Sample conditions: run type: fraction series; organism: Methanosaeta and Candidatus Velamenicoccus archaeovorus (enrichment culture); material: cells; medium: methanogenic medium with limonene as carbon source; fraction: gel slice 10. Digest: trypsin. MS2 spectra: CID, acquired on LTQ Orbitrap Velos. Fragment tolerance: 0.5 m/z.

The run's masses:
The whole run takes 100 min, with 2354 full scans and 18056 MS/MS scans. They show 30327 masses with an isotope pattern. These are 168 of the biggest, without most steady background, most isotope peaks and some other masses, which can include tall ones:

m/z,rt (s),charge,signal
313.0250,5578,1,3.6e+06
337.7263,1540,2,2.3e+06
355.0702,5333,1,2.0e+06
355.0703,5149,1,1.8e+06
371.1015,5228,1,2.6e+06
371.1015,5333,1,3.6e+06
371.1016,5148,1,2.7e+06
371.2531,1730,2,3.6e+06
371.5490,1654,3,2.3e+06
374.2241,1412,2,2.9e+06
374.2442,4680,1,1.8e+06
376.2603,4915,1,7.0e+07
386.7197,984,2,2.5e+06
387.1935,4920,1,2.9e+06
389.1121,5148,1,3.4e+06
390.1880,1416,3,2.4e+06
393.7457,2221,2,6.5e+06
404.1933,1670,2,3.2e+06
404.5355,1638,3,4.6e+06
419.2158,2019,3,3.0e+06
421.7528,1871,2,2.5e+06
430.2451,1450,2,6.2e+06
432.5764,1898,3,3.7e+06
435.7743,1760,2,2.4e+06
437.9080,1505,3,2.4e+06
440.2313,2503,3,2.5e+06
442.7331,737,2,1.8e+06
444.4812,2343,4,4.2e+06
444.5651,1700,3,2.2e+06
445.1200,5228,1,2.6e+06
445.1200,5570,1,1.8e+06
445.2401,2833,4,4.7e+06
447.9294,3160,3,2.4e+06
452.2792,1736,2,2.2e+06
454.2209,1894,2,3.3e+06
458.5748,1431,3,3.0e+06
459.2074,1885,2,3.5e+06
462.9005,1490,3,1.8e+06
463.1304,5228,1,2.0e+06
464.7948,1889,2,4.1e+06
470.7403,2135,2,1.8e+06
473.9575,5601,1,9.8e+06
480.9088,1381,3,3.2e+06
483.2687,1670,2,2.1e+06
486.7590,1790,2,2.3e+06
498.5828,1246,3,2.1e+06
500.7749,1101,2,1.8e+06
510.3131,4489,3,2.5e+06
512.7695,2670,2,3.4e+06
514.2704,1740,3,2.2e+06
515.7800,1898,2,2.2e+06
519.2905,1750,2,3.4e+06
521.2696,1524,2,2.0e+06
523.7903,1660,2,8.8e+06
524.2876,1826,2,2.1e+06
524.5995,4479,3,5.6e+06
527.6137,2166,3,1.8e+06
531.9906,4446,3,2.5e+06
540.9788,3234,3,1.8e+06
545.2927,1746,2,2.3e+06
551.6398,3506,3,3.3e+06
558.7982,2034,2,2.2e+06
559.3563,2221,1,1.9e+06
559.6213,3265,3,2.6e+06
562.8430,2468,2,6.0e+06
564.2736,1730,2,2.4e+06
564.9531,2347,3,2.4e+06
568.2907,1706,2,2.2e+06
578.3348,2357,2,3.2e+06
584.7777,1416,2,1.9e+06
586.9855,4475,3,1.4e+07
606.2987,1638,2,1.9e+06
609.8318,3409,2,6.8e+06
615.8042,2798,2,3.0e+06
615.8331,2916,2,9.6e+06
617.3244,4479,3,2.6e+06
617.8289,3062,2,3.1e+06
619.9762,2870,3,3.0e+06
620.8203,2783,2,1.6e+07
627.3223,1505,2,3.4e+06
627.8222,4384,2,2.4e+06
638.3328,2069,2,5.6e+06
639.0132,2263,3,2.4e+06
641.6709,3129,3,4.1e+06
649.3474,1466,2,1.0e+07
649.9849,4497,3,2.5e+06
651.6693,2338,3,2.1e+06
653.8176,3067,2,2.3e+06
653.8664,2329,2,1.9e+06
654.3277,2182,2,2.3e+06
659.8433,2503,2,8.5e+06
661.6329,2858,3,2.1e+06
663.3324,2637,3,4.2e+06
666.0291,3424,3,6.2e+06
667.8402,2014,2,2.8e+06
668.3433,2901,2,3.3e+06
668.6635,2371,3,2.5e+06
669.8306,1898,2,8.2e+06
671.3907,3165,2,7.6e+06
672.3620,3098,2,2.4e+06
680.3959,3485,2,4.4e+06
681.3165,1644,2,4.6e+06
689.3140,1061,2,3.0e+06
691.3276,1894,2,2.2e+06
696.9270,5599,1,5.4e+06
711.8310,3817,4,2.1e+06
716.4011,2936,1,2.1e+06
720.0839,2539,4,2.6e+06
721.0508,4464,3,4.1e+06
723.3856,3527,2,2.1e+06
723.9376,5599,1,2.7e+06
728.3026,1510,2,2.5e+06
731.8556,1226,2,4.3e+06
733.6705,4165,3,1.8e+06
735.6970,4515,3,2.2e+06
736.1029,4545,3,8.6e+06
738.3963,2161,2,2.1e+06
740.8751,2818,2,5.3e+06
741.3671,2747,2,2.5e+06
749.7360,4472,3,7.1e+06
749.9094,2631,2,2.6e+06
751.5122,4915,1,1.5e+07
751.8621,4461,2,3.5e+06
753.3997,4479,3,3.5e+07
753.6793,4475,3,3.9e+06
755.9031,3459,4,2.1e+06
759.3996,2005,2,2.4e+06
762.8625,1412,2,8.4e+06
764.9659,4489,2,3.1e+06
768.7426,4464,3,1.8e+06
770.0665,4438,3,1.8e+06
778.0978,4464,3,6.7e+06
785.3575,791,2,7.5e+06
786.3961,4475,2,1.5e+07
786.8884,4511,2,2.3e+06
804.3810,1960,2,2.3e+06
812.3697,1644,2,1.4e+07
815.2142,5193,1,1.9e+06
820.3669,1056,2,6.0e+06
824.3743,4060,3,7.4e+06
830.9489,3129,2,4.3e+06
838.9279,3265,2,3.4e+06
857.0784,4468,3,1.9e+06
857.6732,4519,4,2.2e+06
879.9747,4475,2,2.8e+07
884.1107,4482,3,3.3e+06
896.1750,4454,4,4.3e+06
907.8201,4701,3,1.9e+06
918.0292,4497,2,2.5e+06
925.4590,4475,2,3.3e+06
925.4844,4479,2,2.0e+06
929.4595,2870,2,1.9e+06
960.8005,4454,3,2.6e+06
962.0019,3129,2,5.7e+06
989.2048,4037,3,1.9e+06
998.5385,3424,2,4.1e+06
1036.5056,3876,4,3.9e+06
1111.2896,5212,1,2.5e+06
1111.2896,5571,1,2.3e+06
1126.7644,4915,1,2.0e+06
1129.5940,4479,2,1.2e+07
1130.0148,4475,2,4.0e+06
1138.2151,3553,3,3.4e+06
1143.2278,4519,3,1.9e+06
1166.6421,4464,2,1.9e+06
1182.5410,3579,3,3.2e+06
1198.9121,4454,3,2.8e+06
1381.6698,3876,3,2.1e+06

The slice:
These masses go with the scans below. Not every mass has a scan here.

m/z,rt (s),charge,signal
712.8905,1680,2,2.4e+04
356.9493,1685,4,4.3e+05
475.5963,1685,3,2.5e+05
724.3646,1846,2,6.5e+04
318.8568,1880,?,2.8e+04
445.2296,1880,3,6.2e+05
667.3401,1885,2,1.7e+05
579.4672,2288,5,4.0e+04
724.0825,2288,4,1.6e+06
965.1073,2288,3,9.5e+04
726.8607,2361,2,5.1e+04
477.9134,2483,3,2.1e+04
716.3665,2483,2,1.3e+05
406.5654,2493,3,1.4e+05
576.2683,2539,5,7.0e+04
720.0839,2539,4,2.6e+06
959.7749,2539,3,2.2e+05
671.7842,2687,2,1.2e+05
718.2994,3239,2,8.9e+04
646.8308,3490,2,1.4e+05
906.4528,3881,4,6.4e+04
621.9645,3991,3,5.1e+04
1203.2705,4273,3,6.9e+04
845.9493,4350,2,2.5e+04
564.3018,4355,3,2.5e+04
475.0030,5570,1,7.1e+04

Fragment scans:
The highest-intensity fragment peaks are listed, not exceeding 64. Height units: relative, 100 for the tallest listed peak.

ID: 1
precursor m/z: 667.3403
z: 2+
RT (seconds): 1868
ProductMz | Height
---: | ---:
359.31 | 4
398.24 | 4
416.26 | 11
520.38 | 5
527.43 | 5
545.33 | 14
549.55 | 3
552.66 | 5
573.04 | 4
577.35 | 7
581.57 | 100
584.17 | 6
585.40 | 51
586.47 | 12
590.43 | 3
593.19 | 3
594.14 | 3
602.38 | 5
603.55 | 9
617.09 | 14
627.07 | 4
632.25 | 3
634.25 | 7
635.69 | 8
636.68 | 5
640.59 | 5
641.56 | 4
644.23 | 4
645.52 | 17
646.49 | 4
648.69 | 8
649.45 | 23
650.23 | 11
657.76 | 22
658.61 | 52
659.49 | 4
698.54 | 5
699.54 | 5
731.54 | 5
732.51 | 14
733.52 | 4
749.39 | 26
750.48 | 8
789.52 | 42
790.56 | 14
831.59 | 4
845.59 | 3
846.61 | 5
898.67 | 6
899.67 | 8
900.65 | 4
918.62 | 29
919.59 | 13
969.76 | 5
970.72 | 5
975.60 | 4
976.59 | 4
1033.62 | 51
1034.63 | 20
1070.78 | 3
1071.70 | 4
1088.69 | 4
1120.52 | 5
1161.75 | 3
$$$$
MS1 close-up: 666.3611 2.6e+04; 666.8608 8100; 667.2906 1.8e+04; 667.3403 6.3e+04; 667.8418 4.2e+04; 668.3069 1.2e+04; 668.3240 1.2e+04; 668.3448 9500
Peak identities:
359.31  y3
585.40  y5
732.51  y6
789.52  y7
918.62  y8
1033.62  y9
1161.75  y10
581.57  y10++
617.09  y11++
416.26  b4
545.33  b5
602.38  b6
749.39  b7
846.61  b8
975.60  b9
1088.69  b10
398.24  b4-H2O
527.43  b5-H2O
658.61  precursor-H2O++
586.47  y5 isotope
733.52  y6 isotope
750.48  b7 isotope
790.56  y7 isotope
919.59  y8 isotope
1034.63  y9 isotope
Proposed peptide: TAKDEGFPEIAR (high)

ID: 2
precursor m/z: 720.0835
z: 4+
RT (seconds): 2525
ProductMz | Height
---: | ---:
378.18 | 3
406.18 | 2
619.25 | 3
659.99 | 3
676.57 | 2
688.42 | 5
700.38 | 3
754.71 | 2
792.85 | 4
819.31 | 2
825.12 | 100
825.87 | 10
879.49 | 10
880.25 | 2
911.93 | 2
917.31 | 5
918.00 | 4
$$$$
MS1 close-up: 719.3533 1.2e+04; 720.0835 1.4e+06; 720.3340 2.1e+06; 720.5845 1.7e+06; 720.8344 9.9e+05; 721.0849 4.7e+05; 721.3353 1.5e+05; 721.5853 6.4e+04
Peak identities:
825.12  y24+++
879.49  y25+++
917.31  y26+++
406.18  b4
378.18  a4
Proposed peptide: GANYPNYAMNVGHQGEYAGITSAAHAGR (fairly high)

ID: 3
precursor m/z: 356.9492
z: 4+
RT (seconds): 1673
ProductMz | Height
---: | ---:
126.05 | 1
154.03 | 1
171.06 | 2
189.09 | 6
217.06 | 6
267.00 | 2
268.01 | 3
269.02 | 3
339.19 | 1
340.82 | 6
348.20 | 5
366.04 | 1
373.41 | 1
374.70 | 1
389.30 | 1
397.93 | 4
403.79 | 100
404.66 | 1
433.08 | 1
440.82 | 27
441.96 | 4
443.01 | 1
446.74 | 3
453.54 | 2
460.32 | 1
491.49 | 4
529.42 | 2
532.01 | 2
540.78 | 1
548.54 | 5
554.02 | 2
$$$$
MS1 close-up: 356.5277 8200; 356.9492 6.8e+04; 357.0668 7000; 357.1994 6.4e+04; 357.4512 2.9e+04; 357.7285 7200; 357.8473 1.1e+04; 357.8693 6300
Peak identities:
491.49  y8++
548.54  y9++
403.79  y10+++
446.74  y11+++
217.06  b2
340.82  b6++
440.82  y11-H2O+++
189.09  a2
Proposed peptide: SELNVHKDLLEK (high)

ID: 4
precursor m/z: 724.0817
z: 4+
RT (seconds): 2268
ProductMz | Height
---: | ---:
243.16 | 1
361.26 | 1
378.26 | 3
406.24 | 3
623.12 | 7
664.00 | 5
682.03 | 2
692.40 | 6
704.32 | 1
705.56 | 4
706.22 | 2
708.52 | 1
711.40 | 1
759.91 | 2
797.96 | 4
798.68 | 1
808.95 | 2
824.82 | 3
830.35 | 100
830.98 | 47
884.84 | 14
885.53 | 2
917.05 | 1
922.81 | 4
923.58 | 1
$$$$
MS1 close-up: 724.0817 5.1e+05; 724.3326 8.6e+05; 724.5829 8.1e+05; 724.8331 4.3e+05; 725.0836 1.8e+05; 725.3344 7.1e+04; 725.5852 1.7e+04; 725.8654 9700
Against scan 2, the neutral mass is about 15.99 Da heavier. Shared peaks include scan 2's b4. Moved by the same mass, divided by the ion's charge: scan 2's y24+++ to 830.35, y25+++ to 884.84, y26+++ to 922.81.
Peak identities:
705.56  y21+++
797.96  y23+++
830.35  y24+++
884.84  y25+++
922.81  y26+++
406.24  b4
378.26  a4
Proposed peptide: GANYPNYAM(+15.99)NVGHQGEYAGITSAAHAGR (fairly high)

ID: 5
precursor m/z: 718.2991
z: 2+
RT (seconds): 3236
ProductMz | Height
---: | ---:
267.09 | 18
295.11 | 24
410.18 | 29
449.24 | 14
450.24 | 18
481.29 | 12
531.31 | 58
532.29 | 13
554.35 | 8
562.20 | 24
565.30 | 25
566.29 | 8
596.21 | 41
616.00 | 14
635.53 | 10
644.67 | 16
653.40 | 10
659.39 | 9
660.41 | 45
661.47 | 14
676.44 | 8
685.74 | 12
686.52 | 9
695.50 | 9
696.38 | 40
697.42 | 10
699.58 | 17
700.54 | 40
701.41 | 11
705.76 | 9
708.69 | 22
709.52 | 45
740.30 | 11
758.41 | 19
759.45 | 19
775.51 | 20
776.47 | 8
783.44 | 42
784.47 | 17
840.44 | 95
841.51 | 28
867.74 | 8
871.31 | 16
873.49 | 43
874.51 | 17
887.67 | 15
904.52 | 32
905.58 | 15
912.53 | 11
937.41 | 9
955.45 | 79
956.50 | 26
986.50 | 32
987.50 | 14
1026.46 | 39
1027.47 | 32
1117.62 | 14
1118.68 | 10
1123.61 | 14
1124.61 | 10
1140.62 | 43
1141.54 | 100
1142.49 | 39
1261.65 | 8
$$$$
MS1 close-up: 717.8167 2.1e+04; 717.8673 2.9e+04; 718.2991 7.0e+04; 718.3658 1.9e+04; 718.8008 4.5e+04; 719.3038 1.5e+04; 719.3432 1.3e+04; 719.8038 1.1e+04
Peak identities:
450.24  y3
565.30  y4
696.38  y5
783.44  y6
840.44  y7
955.45  y8
1026.46  y9
1141.54  y10
295.11  b2
410.18  b3
481.29  b4
596.21  b5
653.40  b6
740.30  b7
871.31  b8
986.50  b9
1261.65  b11
937.41  y8-H2O
709.52  precursor-H2O++
566.29  y4 isotope
697.42  y5 isotope
784.47  y6 isotope
841.51  y7 isotope
956.50  y8 isotope
987.50  b9 isotope
1027.47  y9 isotope
1142.49  y10 isotope
Proposed peptide: FFDADGSMDFQR (high)

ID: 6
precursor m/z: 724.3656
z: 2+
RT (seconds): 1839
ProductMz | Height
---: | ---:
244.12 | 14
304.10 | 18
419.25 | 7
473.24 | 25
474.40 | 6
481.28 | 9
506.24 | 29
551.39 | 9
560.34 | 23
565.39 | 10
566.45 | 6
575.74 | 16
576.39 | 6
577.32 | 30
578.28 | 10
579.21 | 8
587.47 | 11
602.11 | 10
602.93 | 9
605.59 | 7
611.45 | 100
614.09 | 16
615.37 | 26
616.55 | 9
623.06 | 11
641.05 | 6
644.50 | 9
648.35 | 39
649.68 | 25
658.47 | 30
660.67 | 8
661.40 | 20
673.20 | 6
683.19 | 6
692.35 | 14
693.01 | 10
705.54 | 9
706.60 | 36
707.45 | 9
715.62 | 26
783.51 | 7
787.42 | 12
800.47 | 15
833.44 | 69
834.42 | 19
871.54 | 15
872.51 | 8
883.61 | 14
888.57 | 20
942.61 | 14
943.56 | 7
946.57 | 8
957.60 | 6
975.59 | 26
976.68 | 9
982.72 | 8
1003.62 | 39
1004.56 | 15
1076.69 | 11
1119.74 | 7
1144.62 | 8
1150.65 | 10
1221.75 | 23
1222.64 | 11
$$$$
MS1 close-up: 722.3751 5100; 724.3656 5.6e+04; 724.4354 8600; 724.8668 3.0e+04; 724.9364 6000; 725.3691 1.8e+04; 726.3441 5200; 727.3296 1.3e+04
Peak identities:
304.10  y2
419.25  y3
506.24  y4
577.32  y5
648.35  y6
833.44  y8
946.57  y9
1003.62  y10
1150.65  y11
575.74  y11++
1221.75  y12
611.45  y12++
615.37  b6
800.47  b8
871.54  b9
942.61  b10
1144.62  b12
783.51  b8-NH3
587.47  a6
715.62  precursor-H2O++
578.28  y5 isotope
616.55  b6 isotope
834.42  y8 isotope
872.51  b9 isotope
943.56  b10 isotope
1004.56  y10 isotope
1222.64  y12 isotope
Proposed peptide: LIAM(+15.99)GINAAASDER (high)

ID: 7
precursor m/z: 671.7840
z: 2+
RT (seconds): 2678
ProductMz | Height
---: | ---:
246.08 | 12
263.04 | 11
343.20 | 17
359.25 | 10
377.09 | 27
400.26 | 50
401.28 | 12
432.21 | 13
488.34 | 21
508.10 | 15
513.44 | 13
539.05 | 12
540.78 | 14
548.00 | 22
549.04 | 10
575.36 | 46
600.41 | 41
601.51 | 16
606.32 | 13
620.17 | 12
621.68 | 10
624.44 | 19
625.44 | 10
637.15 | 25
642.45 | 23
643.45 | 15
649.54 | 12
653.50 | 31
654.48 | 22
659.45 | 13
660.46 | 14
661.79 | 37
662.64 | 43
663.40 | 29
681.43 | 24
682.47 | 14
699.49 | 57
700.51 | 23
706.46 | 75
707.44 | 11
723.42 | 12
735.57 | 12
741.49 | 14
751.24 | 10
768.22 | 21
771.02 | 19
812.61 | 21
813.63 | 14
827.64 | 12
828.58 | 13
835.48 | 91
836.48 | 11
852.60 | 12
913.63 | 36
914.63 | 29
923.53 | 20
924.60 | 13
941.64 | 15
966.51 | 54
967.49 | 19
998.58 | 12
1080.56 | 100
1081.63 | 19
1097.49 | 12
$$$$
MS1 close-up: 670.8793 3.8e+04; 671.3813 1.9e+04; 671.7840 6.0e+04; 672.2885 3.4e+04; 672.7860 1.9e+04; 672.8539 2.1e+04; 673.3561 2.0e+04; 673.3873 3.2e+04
Peak identities:
359.25  y3
488.34  y4
575.36  y5
706.46  y6
835.48  y7
966.51  y8
1080.56  y9
540.78  y9++
606.32  y10++
263.04  b2
377.09  b3
508.10  b4
768.22  b6
1097.49  b9
751.24  b6-NH3
246.08  y2 or b2-NH3
662.64  precursor-H2O++
707.44  y6 isotope
836.48  y7 isotope
967.49  y8 isotope
1081.63  y9 isotope
Proposed peptide: MMNMEMSEIAR (high)

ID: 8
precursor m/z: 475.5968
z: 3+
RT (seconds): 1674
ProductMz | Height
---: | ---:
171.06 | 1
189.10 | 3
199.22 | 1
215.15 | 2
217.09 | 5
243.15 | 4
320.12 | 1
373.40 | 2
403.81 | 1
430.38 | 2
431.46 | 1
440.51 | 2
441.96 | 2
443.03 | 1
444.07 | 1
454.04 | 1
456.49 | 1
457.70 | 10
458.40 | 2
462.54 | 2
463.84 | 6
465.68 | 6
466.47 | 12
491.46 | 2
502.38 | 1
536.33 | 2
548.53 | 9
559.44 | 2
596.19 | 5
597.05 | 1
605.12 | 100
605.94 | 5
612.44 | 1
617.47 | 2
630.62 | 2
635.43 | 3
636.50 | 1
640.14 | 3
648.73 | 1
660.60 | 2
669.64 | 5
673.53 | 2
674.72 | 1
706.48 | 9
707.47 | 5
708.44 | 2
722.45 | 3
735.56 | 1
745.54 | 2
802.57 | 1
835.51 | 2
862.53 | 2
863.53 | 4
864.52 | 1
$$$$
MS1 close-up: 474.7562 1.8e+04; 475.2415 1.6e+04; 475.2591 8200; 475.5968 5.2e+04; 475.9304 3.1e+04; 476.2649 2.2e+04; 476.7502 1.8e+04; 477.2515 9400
Peak identities:
745.54  y6
441.96  y7++
548.53  y9++
605.12  y10++
669.64  y11++
217.09  b2
640.14  b11++
660.60  y11-H2O++
189.10  a2
Proposed peptide: SELNVHKDLLEK (high)

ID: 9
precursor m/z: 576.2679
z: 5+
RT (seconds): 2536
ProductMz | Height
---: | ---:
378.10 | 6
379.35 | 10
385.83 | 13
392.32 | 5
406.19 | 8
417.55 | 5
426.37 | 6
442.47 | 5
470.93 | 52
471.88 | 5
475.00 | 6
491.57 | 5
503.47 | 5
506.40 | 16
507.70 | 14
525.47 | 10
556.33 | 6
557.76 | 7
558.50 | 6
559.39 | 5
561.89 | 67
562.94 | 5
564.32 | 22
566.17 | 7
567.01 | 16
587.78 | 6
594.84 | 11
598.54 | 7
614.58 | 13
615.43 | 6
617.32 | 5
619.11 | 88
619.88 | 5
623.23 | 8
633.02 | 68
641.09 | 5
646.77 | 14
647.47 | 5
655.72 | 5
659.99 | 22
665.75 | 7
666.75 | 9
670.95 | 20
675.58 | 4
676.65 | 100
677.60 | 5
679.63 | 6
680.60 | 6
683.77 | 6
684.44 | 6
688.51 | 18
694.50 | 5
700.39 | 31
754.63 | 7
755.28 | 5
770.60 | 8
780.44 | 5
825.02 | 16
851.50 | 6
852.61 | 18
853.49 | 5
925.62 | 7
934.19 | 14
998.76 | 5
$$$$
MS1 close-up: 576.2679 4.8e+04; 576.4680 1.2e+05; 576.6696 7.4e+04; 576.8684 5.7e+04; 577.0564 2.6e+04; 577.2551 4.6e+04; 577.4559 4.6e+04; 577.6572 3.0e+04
Relative to scan 4, this peptide measures about 15.99 Da lighter. Recurring here: scan 4's b4. Moved by the same mass, divided by the ion's charge: that scan's y21+++ to 700.39, y24+++ to 825.02.
Peak identities:
385.83  y8++
470.93  y10++
506.40  y11++
561.89  y17+++
594.84  y18+++
633.02  y19+++
676.65  y20+++
700.39  y21+++
825.02  y24+++
406.19  b4
617.32  b6
780.44  b7
851.50  b8
852.61  b16++
934.19  b17++
564.32  y6-H2O
Proposed peptide: GANYPNYAMNVGHQGEYAGITSAAHAGR (high)

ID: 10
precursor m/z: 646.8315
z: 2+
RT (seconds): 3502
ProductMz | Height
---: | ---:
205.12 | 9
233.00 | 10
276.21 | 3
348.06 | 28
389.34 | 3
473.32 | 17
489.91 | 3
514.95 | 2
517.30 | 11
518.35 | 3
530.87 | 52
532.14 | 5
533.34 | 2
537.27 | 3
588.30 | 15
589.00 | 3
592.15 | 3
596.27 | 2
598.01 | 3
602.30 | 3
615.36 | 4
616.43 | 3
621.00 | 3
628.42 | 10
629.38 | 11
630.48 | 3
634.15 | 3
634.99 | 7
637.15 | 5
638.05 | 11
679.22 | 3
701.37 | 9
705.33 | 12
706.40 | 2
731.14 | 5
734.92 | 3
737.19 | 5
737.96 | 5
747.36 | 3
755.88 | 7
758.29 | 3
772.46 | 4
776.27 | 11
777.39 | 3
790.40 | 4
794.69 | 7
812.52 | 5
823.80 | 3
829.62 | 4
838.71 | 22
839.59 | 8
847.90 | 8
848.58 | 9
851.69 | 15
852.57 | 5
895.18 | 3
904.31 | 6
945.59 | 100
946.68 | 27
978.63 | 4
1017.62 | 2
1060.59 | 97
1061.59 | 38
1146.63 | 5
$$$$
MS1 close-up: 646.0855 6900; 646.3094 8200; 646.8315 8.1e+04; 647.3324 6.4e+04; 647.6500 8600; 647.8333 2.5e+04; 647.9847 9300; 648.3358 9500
Peak identities:
276.21  y2
389.34  y3
517.30  y4
588.30  y5
701.37  y6
848.58  y7
945.59  y8
473.32  y8++
1060.59  y9
530.87  y9++
596.27  y10++
233.00  b2
348.06  b3
592.15  b5
705.33  b6
776.27  b7
904.31  b8
1017.62  b9
1146.63  b10
758.29  b7-H2O
205.12  a2
638.05  precursor-H2O++
518.35  y4 isotope
706.40  b6 isotope
777.39  b7 isotope
946.68  y8 isotope
1061.59  y9 isotope
Proposed peptide: TMDPFLAQLEK (high)

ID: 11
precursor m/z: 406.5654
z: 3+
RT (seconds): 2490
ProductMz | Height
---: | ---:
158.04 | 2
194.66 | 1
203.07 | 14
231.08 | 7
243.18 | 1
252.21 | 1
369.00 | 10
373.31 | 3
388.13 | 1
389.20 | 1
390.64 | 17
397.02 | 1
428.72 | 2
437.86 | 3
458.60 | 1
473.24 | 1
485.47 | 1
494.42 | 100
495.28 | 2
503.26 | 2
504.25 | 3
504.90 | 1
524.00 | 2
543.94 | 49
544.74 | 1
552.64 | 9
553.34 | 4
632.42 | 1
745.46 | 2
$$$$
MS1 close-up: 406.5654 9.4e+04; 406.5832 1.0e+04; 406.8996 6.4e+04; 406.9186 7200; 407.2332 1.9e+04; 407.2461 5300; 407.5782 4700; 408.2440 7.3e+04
Peak identities:
503.26  y4
745.46  y6
373.31  y6++
437.86  y7++
494.42  y8++
543.94  y9++
231.08  b2
203.07  a2
Proposed peptide: MVLEIEDIKK (high)

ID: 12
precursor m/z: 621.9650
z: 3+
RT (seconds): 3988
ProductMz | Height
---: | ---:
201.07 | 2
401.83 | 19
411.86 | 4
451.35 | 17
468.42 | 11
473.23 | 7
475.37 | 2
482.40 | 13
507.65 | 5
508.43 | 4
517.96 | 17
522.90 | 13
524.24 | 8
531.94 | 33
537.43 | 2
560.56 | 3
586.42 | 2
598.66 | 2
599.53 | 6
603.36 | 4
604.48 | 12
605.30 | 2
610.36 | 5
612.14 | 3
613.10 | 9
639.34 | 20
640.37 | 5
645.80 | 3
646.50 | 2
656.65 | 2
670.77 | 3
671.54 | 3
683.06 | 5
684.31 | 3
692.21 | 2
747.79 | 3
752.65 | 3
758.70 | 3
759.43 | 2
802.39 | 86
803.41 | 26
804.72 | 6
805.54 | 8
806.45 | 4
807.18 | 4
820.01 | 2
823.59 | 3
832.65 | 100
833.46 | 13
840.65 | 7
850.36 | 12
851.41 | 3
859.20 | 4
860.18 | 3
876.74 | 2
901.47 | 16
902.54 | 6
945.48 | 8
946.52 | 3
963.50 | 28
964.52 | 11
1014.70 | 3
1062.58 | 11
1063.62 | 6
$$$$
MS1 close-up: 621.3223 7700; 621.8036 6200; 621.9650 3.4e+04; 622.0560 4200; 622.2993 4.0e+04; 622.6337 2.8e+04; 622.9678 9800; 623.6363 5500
Peak identities:
524.24  y4
639.34  y5
802.39  y6
401.83  y6++
901.47  y7
451.35  y7++
832.65  y13++
201.07  b2
850.36  b7
963.50  b8
482.40  b8++
1062.58  b9
531.94  b9++
613.10  b10++
945.48  b8-H2O
522.90  b9-H2O++
604.48  b10-H2O++
640.37  y5 isotope
803.41  y6 isotope
851.41  b7 isotope
902.54  y7 isotope
946.52  b8-H2O isotope
964.52  b8 isotope
1063.62  b9 isotope
Proposed peptide: SIFDHSYLVYDYVDK (high)

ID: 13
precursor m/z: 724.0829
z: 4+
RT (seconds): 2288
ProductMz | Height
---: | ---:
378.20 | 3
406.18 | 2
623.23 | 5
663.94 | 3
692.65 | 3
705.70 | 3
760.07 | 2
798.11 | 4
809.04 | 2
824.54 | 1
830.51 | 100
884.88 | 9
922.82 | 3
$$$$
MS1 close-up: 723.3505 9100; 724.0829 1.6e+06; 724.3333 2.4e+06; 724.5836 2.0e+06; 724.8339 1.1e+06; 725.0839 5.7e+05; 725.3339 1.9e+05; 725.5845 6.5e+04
Same precursor as scan 4 and at about the same time. Shared peaks include that scan's b4, y21+++, y24+++ and y25+++.
Peak identities:
705.70  y21+++
760.07  y22+++
830.51  y24+++
884.88  y25+++
406.18  b4
378.20  a4
Proposed peptide: GANYPNYAM(+15.99)NVGHQGEYAGITSAAHAGR (low)

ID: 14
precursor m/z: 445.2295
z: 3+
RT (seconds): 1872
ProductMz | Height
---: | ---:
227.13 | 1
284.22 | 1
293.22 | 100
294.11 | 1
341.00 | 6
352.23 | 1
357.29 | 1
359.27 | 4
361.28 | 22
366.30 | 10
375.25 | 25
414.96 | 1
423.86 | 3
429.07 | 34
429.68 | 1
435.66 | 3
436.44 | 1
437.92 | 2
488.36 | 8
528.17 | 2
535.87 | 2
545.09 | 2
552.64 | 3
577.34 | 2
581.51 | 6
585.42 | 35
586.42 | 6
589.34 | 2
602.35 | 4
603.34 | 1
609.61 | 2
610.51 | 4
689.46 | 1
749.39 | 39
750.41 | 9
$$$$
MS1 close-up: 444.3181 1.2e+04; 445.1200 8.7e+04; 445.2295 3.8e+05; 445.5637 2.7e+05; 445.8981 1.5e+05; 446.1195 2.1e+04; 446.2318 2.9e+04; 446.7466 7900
The same neutral mass as scan 1, in a different charge state and at about the same time. The peaks in common include that scan's b6, b7, y3, y5 and y10++.
Peak identities:
359.27  y3
488.36  y4
585.42  y5
581.51  y10++
602.35  b6
749.39  b7
375.25  b7++
423.86  b8++
366.30  b7-H2O++
535.87  b10-H2O++
586.42  y5 isotope
603.34  b6 isotope
750.41  b7 isotope
Proposed peptide: TAKDEGFPEIAR (high)

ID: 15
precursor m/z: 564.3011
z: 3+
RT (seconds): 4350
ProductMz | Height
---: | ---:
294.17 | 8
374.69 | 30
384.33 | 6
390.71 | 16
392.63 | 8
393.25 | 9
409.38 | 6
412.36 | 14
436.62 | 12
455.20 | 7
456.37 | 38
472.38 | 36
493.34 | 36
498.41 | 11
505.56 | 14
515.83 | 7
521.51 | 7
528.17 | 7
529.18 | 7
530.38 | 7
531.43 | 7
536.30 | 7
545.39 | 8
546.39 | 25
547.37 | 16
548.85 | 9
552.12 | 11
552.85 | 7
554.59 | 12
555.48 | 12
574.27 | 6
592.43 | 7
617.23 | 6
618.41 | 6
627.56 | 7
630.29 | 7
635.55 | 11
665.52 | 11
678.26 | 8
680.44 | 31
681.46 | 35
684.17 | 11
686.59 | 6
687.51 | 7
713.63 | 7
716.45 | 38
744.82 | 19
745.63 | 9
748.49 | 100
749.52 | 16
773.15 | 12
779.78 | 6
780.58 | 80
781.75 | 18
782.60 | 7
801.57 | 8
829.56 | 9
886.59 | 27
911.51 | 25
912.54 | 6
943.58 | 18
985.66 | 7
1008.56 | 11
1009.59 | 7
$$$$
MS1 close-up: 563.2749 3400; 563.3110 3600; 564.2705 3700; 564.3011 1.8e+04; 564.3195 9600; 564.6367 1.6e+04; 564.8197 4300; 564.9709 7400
Peak identities:
294.17  y2
409.38  y3
748.49  y6
374.69  y6++
911.51  y7
456.37  y7++
455.20  b4
681.46  b6
780.58  b7
390.71  b7++
943.58  b8
472.38  b8++
773.15  b13++
749.52  y6 isotope
781.75  b7 isotope
912.54  y7 isotope
Proposed peptide: IEDPILVYPELDFK (fairly high)

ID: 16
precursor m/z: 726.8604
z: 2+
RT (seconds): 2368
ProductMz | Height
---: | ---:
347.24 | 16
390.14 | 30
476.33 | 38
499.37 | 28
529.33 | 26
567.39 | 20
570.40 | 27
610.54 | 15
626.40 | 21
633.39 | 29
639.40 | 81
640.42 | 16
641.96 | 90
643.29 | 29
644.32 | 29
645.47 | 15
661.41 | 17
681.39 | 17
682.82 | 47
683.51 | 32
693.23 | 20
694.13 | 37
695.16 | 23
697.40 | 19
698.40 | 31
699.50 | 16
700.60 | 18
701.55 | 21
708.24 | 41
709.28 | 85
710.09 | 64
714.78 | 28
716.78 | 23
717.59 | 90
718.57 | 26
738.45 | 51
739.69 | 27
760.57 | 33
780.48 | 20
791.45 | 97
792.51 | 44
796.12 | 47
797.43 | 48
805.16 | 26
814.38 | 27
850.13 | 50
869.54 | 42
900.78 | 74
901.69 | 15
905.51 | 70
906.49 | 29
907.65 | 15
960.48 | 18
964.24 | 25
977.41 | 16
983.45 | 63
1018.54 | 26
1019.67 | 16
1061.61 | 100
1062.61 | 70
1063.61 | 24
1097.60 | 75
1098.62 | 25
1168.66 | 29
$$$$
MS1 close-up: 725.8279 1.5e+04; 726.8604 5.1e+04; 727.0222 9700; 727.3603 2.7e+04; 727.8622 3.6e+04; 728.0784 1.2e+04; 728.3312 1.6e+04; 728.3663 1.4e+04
Peak identities:
347.24  y3
476.33  y4
639.40  y5
738.45  y6
869.54  y7
983.45  y8
1097.60  y9
1168.66  y10
641.96  y11++
698.40  y12++
814.38  b8
977.41  b9
567.39  b6-NH3
697.40  b7-H2O
960.48  b9-NH3
717.59  precursor-H2O++
640.42  y5 isotope
1098.62  y9 isotope
Proposed peptide: GLNANNMVYETVK (high)

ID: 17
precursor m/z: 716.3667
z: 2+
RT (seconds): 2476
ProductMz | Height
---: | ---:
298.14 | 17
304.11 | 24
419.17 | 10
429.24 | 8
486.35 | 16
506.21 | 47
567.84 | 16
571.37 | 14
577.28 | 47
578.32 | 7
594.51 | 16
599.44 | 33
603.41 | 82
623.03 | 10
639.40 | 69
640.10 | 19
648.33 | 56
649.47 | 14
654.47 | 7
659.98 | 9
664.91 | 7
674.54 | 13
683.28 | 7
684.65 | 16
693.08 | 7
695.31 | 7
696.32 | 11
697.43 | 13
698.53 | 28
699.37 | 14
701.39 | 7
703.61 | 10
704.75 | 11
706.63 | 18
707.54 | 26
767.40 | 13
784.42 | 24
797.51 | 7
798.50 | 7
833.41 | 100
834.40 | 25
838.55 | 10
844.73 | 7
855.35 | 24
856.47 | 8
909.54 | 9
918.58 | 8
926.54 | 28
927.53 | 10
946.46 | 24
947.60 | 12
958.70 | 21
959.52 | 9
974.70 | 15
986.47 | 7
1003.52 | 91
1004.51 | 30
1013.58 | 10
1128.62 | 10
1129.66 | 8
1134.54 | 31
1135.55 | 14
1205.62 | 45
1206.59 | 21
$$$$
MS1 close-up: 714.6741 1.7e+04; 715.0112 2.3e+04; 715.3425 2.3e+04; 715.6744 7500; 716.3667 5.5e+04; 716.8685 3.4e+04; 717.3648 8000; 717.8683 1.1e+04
Relative to scan 6, this peptide measures about 16.00 Da lighter. The peaks in common include that scan's y2, y3, y4, y5, y6, y8, y9 and y10. Moved by the same mass: scan 6's b6 to 599.44, b8 to 784.42, b9 to 855.35, b10 to 926.54, b12 to 1128.62.
Peak identities:
304.11  y2
419.17  y3
506.21  y4
577.28  y5
648.33  y6
833.41  y8
946.46  y9
1003.52  y10
1134.54  y11
567.84  y11++
1205.62  y12
603.41  y12++
659.98  y13++
298.14  b3
429.24  b4
486.35  b5
599.44  b6
784.42  b8
855.35  b9
926.54  b10
1013.58  b11
1128.62  b12
701.39  y7-H2O
986.47  y10-NH3
695.31  b7-H2O
696.32  b7-NH3
767.40  b8-NH3
838.55  b9-NH3
909.54  b10-NH3
571.37  a6
707.54  precursor-H2O++
578.32  y5 isotope
649.47  y6 isotope
834.40  y8 isotope
856.47  b9 isotope
927.53  b10 isotope
947.60  y9 isotope
1004.51  y10 isotope
1129.66  b12 isotope
1135.55  y11 isotope
1206.59  y12 isotope
Proposed peptide: LIAMGINAAASDER (high)

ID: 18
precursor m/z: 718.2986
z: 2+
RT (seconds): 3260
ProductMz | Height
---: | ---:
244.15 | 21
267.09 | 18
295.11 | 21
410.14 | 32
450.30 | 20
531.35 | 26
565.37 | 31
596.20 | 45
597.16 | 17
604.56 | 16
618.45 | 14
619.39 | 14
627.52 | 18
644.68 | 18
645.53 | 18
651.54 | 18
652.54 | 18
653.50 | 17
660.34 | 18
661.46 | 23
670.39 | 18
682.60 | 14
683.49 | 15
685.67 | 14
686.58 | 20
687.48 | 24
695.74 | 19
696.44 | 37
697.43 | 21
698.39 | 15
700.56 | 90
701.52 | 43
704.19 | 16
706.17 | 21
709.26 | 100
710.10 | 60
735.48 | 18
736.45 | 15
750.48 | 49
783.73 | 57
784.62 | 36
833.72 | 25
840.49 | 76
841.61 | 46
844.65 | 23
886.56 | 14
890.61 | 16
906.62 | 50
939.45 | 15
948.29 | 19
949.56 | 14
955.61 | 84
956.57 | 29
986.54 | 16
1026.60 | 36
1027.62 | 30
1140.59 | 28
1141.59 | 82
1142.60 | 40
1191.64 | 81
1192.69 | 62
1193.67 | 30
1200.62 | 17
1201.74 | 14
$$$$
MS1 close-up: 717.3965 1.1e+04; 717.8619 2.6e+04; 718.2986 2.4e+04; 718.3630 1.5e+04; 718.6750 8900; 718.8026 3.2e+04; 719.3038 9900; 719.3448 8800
The same precursor as scan 5 and at about the same time. Shared peaks include scan 5's y3, y4, y5, y6, y7, y8, y9 and y10.
Peak identities:
450.30  y3
565.37  y4
696.44  y5
783.73  y6
840.49  y7
955.61  y8
1026.60  y9
1141.59  y10
295.11  b2
410.14  b3
596.20  b5
986.54  b9
267.09  a2
709.26  precursor-H2O++
597.16  b5 isotope
697.43  y5 isotope
784.62  y6 isotope
841.61  y7 isotope
956.57  y8 isotope
1142.60  y10 isotope
Proposed peptide: FFDADGSMDFQR (high)

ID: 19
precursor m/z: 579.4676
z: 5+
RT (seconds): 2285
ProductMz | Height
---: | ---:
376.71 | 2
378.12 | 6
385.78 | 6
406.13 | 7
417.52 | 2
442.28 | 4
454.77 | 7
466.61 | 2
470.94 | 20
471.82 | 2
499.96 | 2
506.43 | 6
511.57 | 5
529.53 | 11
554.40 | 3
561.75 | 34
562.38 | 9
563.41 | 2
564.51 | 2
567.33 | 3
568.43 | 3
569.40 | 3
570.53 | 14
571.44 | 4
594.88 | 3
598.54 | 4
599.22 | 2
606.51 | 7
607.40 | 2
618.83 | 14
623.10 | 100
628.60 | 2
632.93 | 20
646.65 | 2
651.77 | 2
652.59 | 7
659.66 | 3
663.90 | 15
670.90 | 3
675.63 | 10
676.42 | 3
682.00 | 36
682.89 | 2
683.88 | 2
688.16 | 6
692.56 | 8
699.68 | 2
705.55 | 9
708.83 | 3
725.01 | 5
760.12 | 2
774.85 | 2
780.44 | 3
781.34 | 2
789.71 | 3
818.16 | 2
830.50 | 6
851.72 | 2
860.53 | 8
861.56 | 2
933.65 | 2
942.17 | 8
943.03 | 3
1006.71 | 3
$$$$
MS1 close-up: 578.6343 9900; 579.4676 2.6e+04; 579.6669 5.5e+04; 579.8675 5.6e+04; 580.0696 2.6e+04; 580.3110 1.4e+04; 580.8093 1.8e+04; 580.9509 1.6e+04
Against scan 9, the neutral mass is about 16.00 Da heavier. Shared peaks include that scan's b4, b7, y10++, y17+++ and y19+++. Moved by the same mass, divided by the ion's charge: scan 9's b16++ to 860.53, y20+++ to 682.00, y21+++ to 705.55.
Peak identities:
470.94  y10++
561.75  y17+++
632.93  y19+++
682.00  y20+++
705.55  y21+++
406.13  b4
780.44  b7
860.53  b16++
599.22  b6-H2O
Proposed peptide: GANYPNYAM(+15.99)NVGHQGEYAGITSAAHAGR (high)

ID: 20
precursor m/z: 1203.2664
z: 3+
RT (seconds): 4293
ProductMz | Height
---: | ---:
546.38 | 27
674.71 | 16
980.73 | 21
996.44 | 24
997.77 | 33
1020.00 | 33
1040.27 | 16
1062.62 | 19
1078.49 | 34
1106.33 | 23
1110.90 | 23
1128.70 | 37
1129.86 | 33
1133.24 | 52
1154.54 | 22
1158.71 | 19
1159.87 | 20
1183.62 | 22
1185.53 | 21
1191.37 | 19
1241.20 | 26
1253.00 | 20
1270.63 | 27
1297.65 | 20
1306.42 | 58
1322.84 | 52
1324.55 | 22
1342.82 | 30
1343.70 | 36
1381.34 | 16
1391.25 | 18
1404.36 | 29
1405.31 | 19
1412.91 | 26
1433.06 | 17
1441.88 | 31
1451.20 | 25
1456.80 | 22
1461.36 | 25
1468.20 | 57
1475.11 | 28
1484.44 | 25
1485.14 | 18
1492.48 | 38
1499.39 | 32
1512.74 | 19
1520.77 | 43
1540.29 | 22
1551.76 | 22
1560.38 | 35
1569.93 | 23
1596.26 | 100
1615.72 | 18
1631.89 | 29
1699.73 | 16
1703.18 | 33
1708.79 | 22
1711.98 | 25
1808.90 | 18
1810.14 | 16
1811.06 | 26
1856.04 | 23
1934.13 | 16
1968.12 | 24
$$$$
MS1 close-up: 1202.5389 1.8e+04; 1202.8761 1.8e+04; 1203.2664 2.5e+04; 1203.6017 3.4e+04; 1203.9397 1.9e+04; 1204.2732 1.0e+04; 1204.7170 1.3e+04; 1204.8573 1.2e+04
Peak identities:
546.38  y6
674.71  y7
1128.70  y10
1342.82  y12
1569.93  y14
1711.98  y16
1441.88  y28++
1492.48  y29++
1968.12  b21
1020.00  b22++
1191.37  b25++
1468.20  b29++
1560.38  b31++
1596.26  b32++
1404.36  y27-H2O++
1433.06  y28-H2O++
1703.18  y34-H2O++
1615.72  b33-H2O++
Proposed peptide: QGAAALITGNVGPN(+0.98)AMQTLSAANIDVYQYQGAGSVR (very low); alternatively QGAAALITGN(+0.98)VGPNAMQTLSAANIDVYQYQGAGSVR (very low); alternatively QGAAALITGNVGPNAMQ(+0.98)TLSAANIDVYQYQGAGSVR (very low)
These differ only in where the modification sits.

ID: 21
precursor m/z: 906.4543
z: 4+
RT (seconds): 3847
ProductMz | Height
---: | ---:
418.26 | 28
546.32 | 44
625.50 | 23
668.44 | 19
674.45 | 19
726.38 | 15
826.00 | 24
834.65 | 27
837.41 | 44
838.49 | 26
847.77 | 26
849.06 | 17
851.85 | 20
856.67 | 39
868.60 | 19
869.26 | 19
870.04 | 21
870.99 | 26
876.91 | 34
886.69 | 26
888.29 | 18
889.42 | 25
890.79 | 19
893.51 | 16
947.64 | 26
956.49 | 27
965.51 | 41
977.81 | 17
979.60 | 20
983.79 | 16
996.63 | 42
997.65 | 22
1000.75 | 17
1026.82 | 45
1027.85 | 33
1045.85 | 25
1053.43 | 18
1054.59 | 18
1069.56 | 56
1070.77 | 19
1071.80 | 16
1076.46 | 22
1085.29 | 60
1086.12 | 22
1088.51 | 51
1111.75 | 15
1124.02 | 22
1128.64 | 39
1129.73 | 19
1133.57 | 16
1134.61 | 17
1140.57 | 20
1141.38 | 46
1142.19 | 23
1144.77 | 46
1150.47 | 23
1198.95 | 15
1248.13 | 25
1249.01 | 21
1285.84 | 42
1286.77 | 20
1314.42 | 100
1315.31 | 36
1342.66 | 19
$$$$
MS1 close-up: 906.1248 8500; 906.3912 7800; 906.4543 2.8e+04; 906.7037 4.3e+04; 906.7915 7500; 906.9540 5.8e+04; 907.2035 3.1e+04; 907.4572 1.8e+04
Peak identities:
418.26  y4
546.32  y6
674.45  y7
837.41  y8
965.51  y9
1128.64  y10
1342.66  y12
1144.77  y21++
1285.84  y24++
1314.42  y25++
625.50  b7
726.38  b8
996.63  b11
856.67  b18++
1141.38  b24++
1198.95  b25++
1248.13  b26++
1133.57  b13-NH3
956.49  y18++ or b20++
838.49  y8 isotope
997.65  b11 isotope
1129.73  y10 isotope
Proposed peptide: QGAAALITGNVGPNAM(+15.99)QTLSAANIDVYQYQGAGSVR (fairly high)

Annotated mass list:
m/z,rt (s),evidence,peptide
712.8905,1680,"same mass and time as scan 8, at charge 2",SELNVHKDLLEK
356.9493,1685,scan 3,SELNVHKDLLEK
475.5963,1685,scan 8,SELNVHKDLLEK
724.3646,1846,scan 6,LIAM(+15.99)GINAAASDER
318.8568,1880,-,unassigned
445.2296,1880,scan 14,TAKDEGFPEIAR
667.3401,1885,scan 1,TAKDEGFPEIAR
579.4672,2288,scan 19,GANYPNYAM(+15.99)NVGHQGEYAGITSAAHAGR
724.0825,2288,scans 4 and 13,GANYPNYAM(+15.99)NVGHQGEYAGITSAAHAGR
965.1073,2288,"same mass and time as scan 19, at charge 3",GANYPNYAM(+15.99)NVGHQGEYAGITSAAHAGR
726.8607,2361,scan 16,GLNANNMVYETVK
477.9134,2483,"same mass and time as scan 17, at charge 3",LIAMGINAAASDER
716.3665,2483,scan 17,LIAMGINAAASDER
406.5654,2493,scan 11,MVLEIEDIKK
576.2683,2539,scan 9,GANYPNYAMNVGHQGEYAGITSAAHAGR
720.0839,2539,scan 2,GANYPNYAMNVGHQGEYAGITSAAHAGR
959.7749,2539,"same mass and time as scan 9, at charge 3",GANYPNYAMNVGHQGEYAGITSAAHAGR
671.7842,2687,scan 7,MMNMEMSEIAR
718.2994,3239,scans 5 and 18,FFDADGSMDFQR
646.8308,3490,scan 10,TMDPFLAQLEK
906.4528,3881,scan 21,QGAAALITGNVGPNAM(+15.99)QTLSAANIDVYQYQGAGSVR
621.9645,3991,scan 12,SIFDHSYLVYDYVDK
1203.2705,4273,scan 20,QGAAALITGNVGPN(+0.98)AMQTLSAANIDVYQYQGAGSVR (only a guess)
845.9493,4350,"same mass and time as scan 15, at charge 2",IEDPILVYPELDFK
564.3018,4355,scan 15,IEDPILVYPELDFK
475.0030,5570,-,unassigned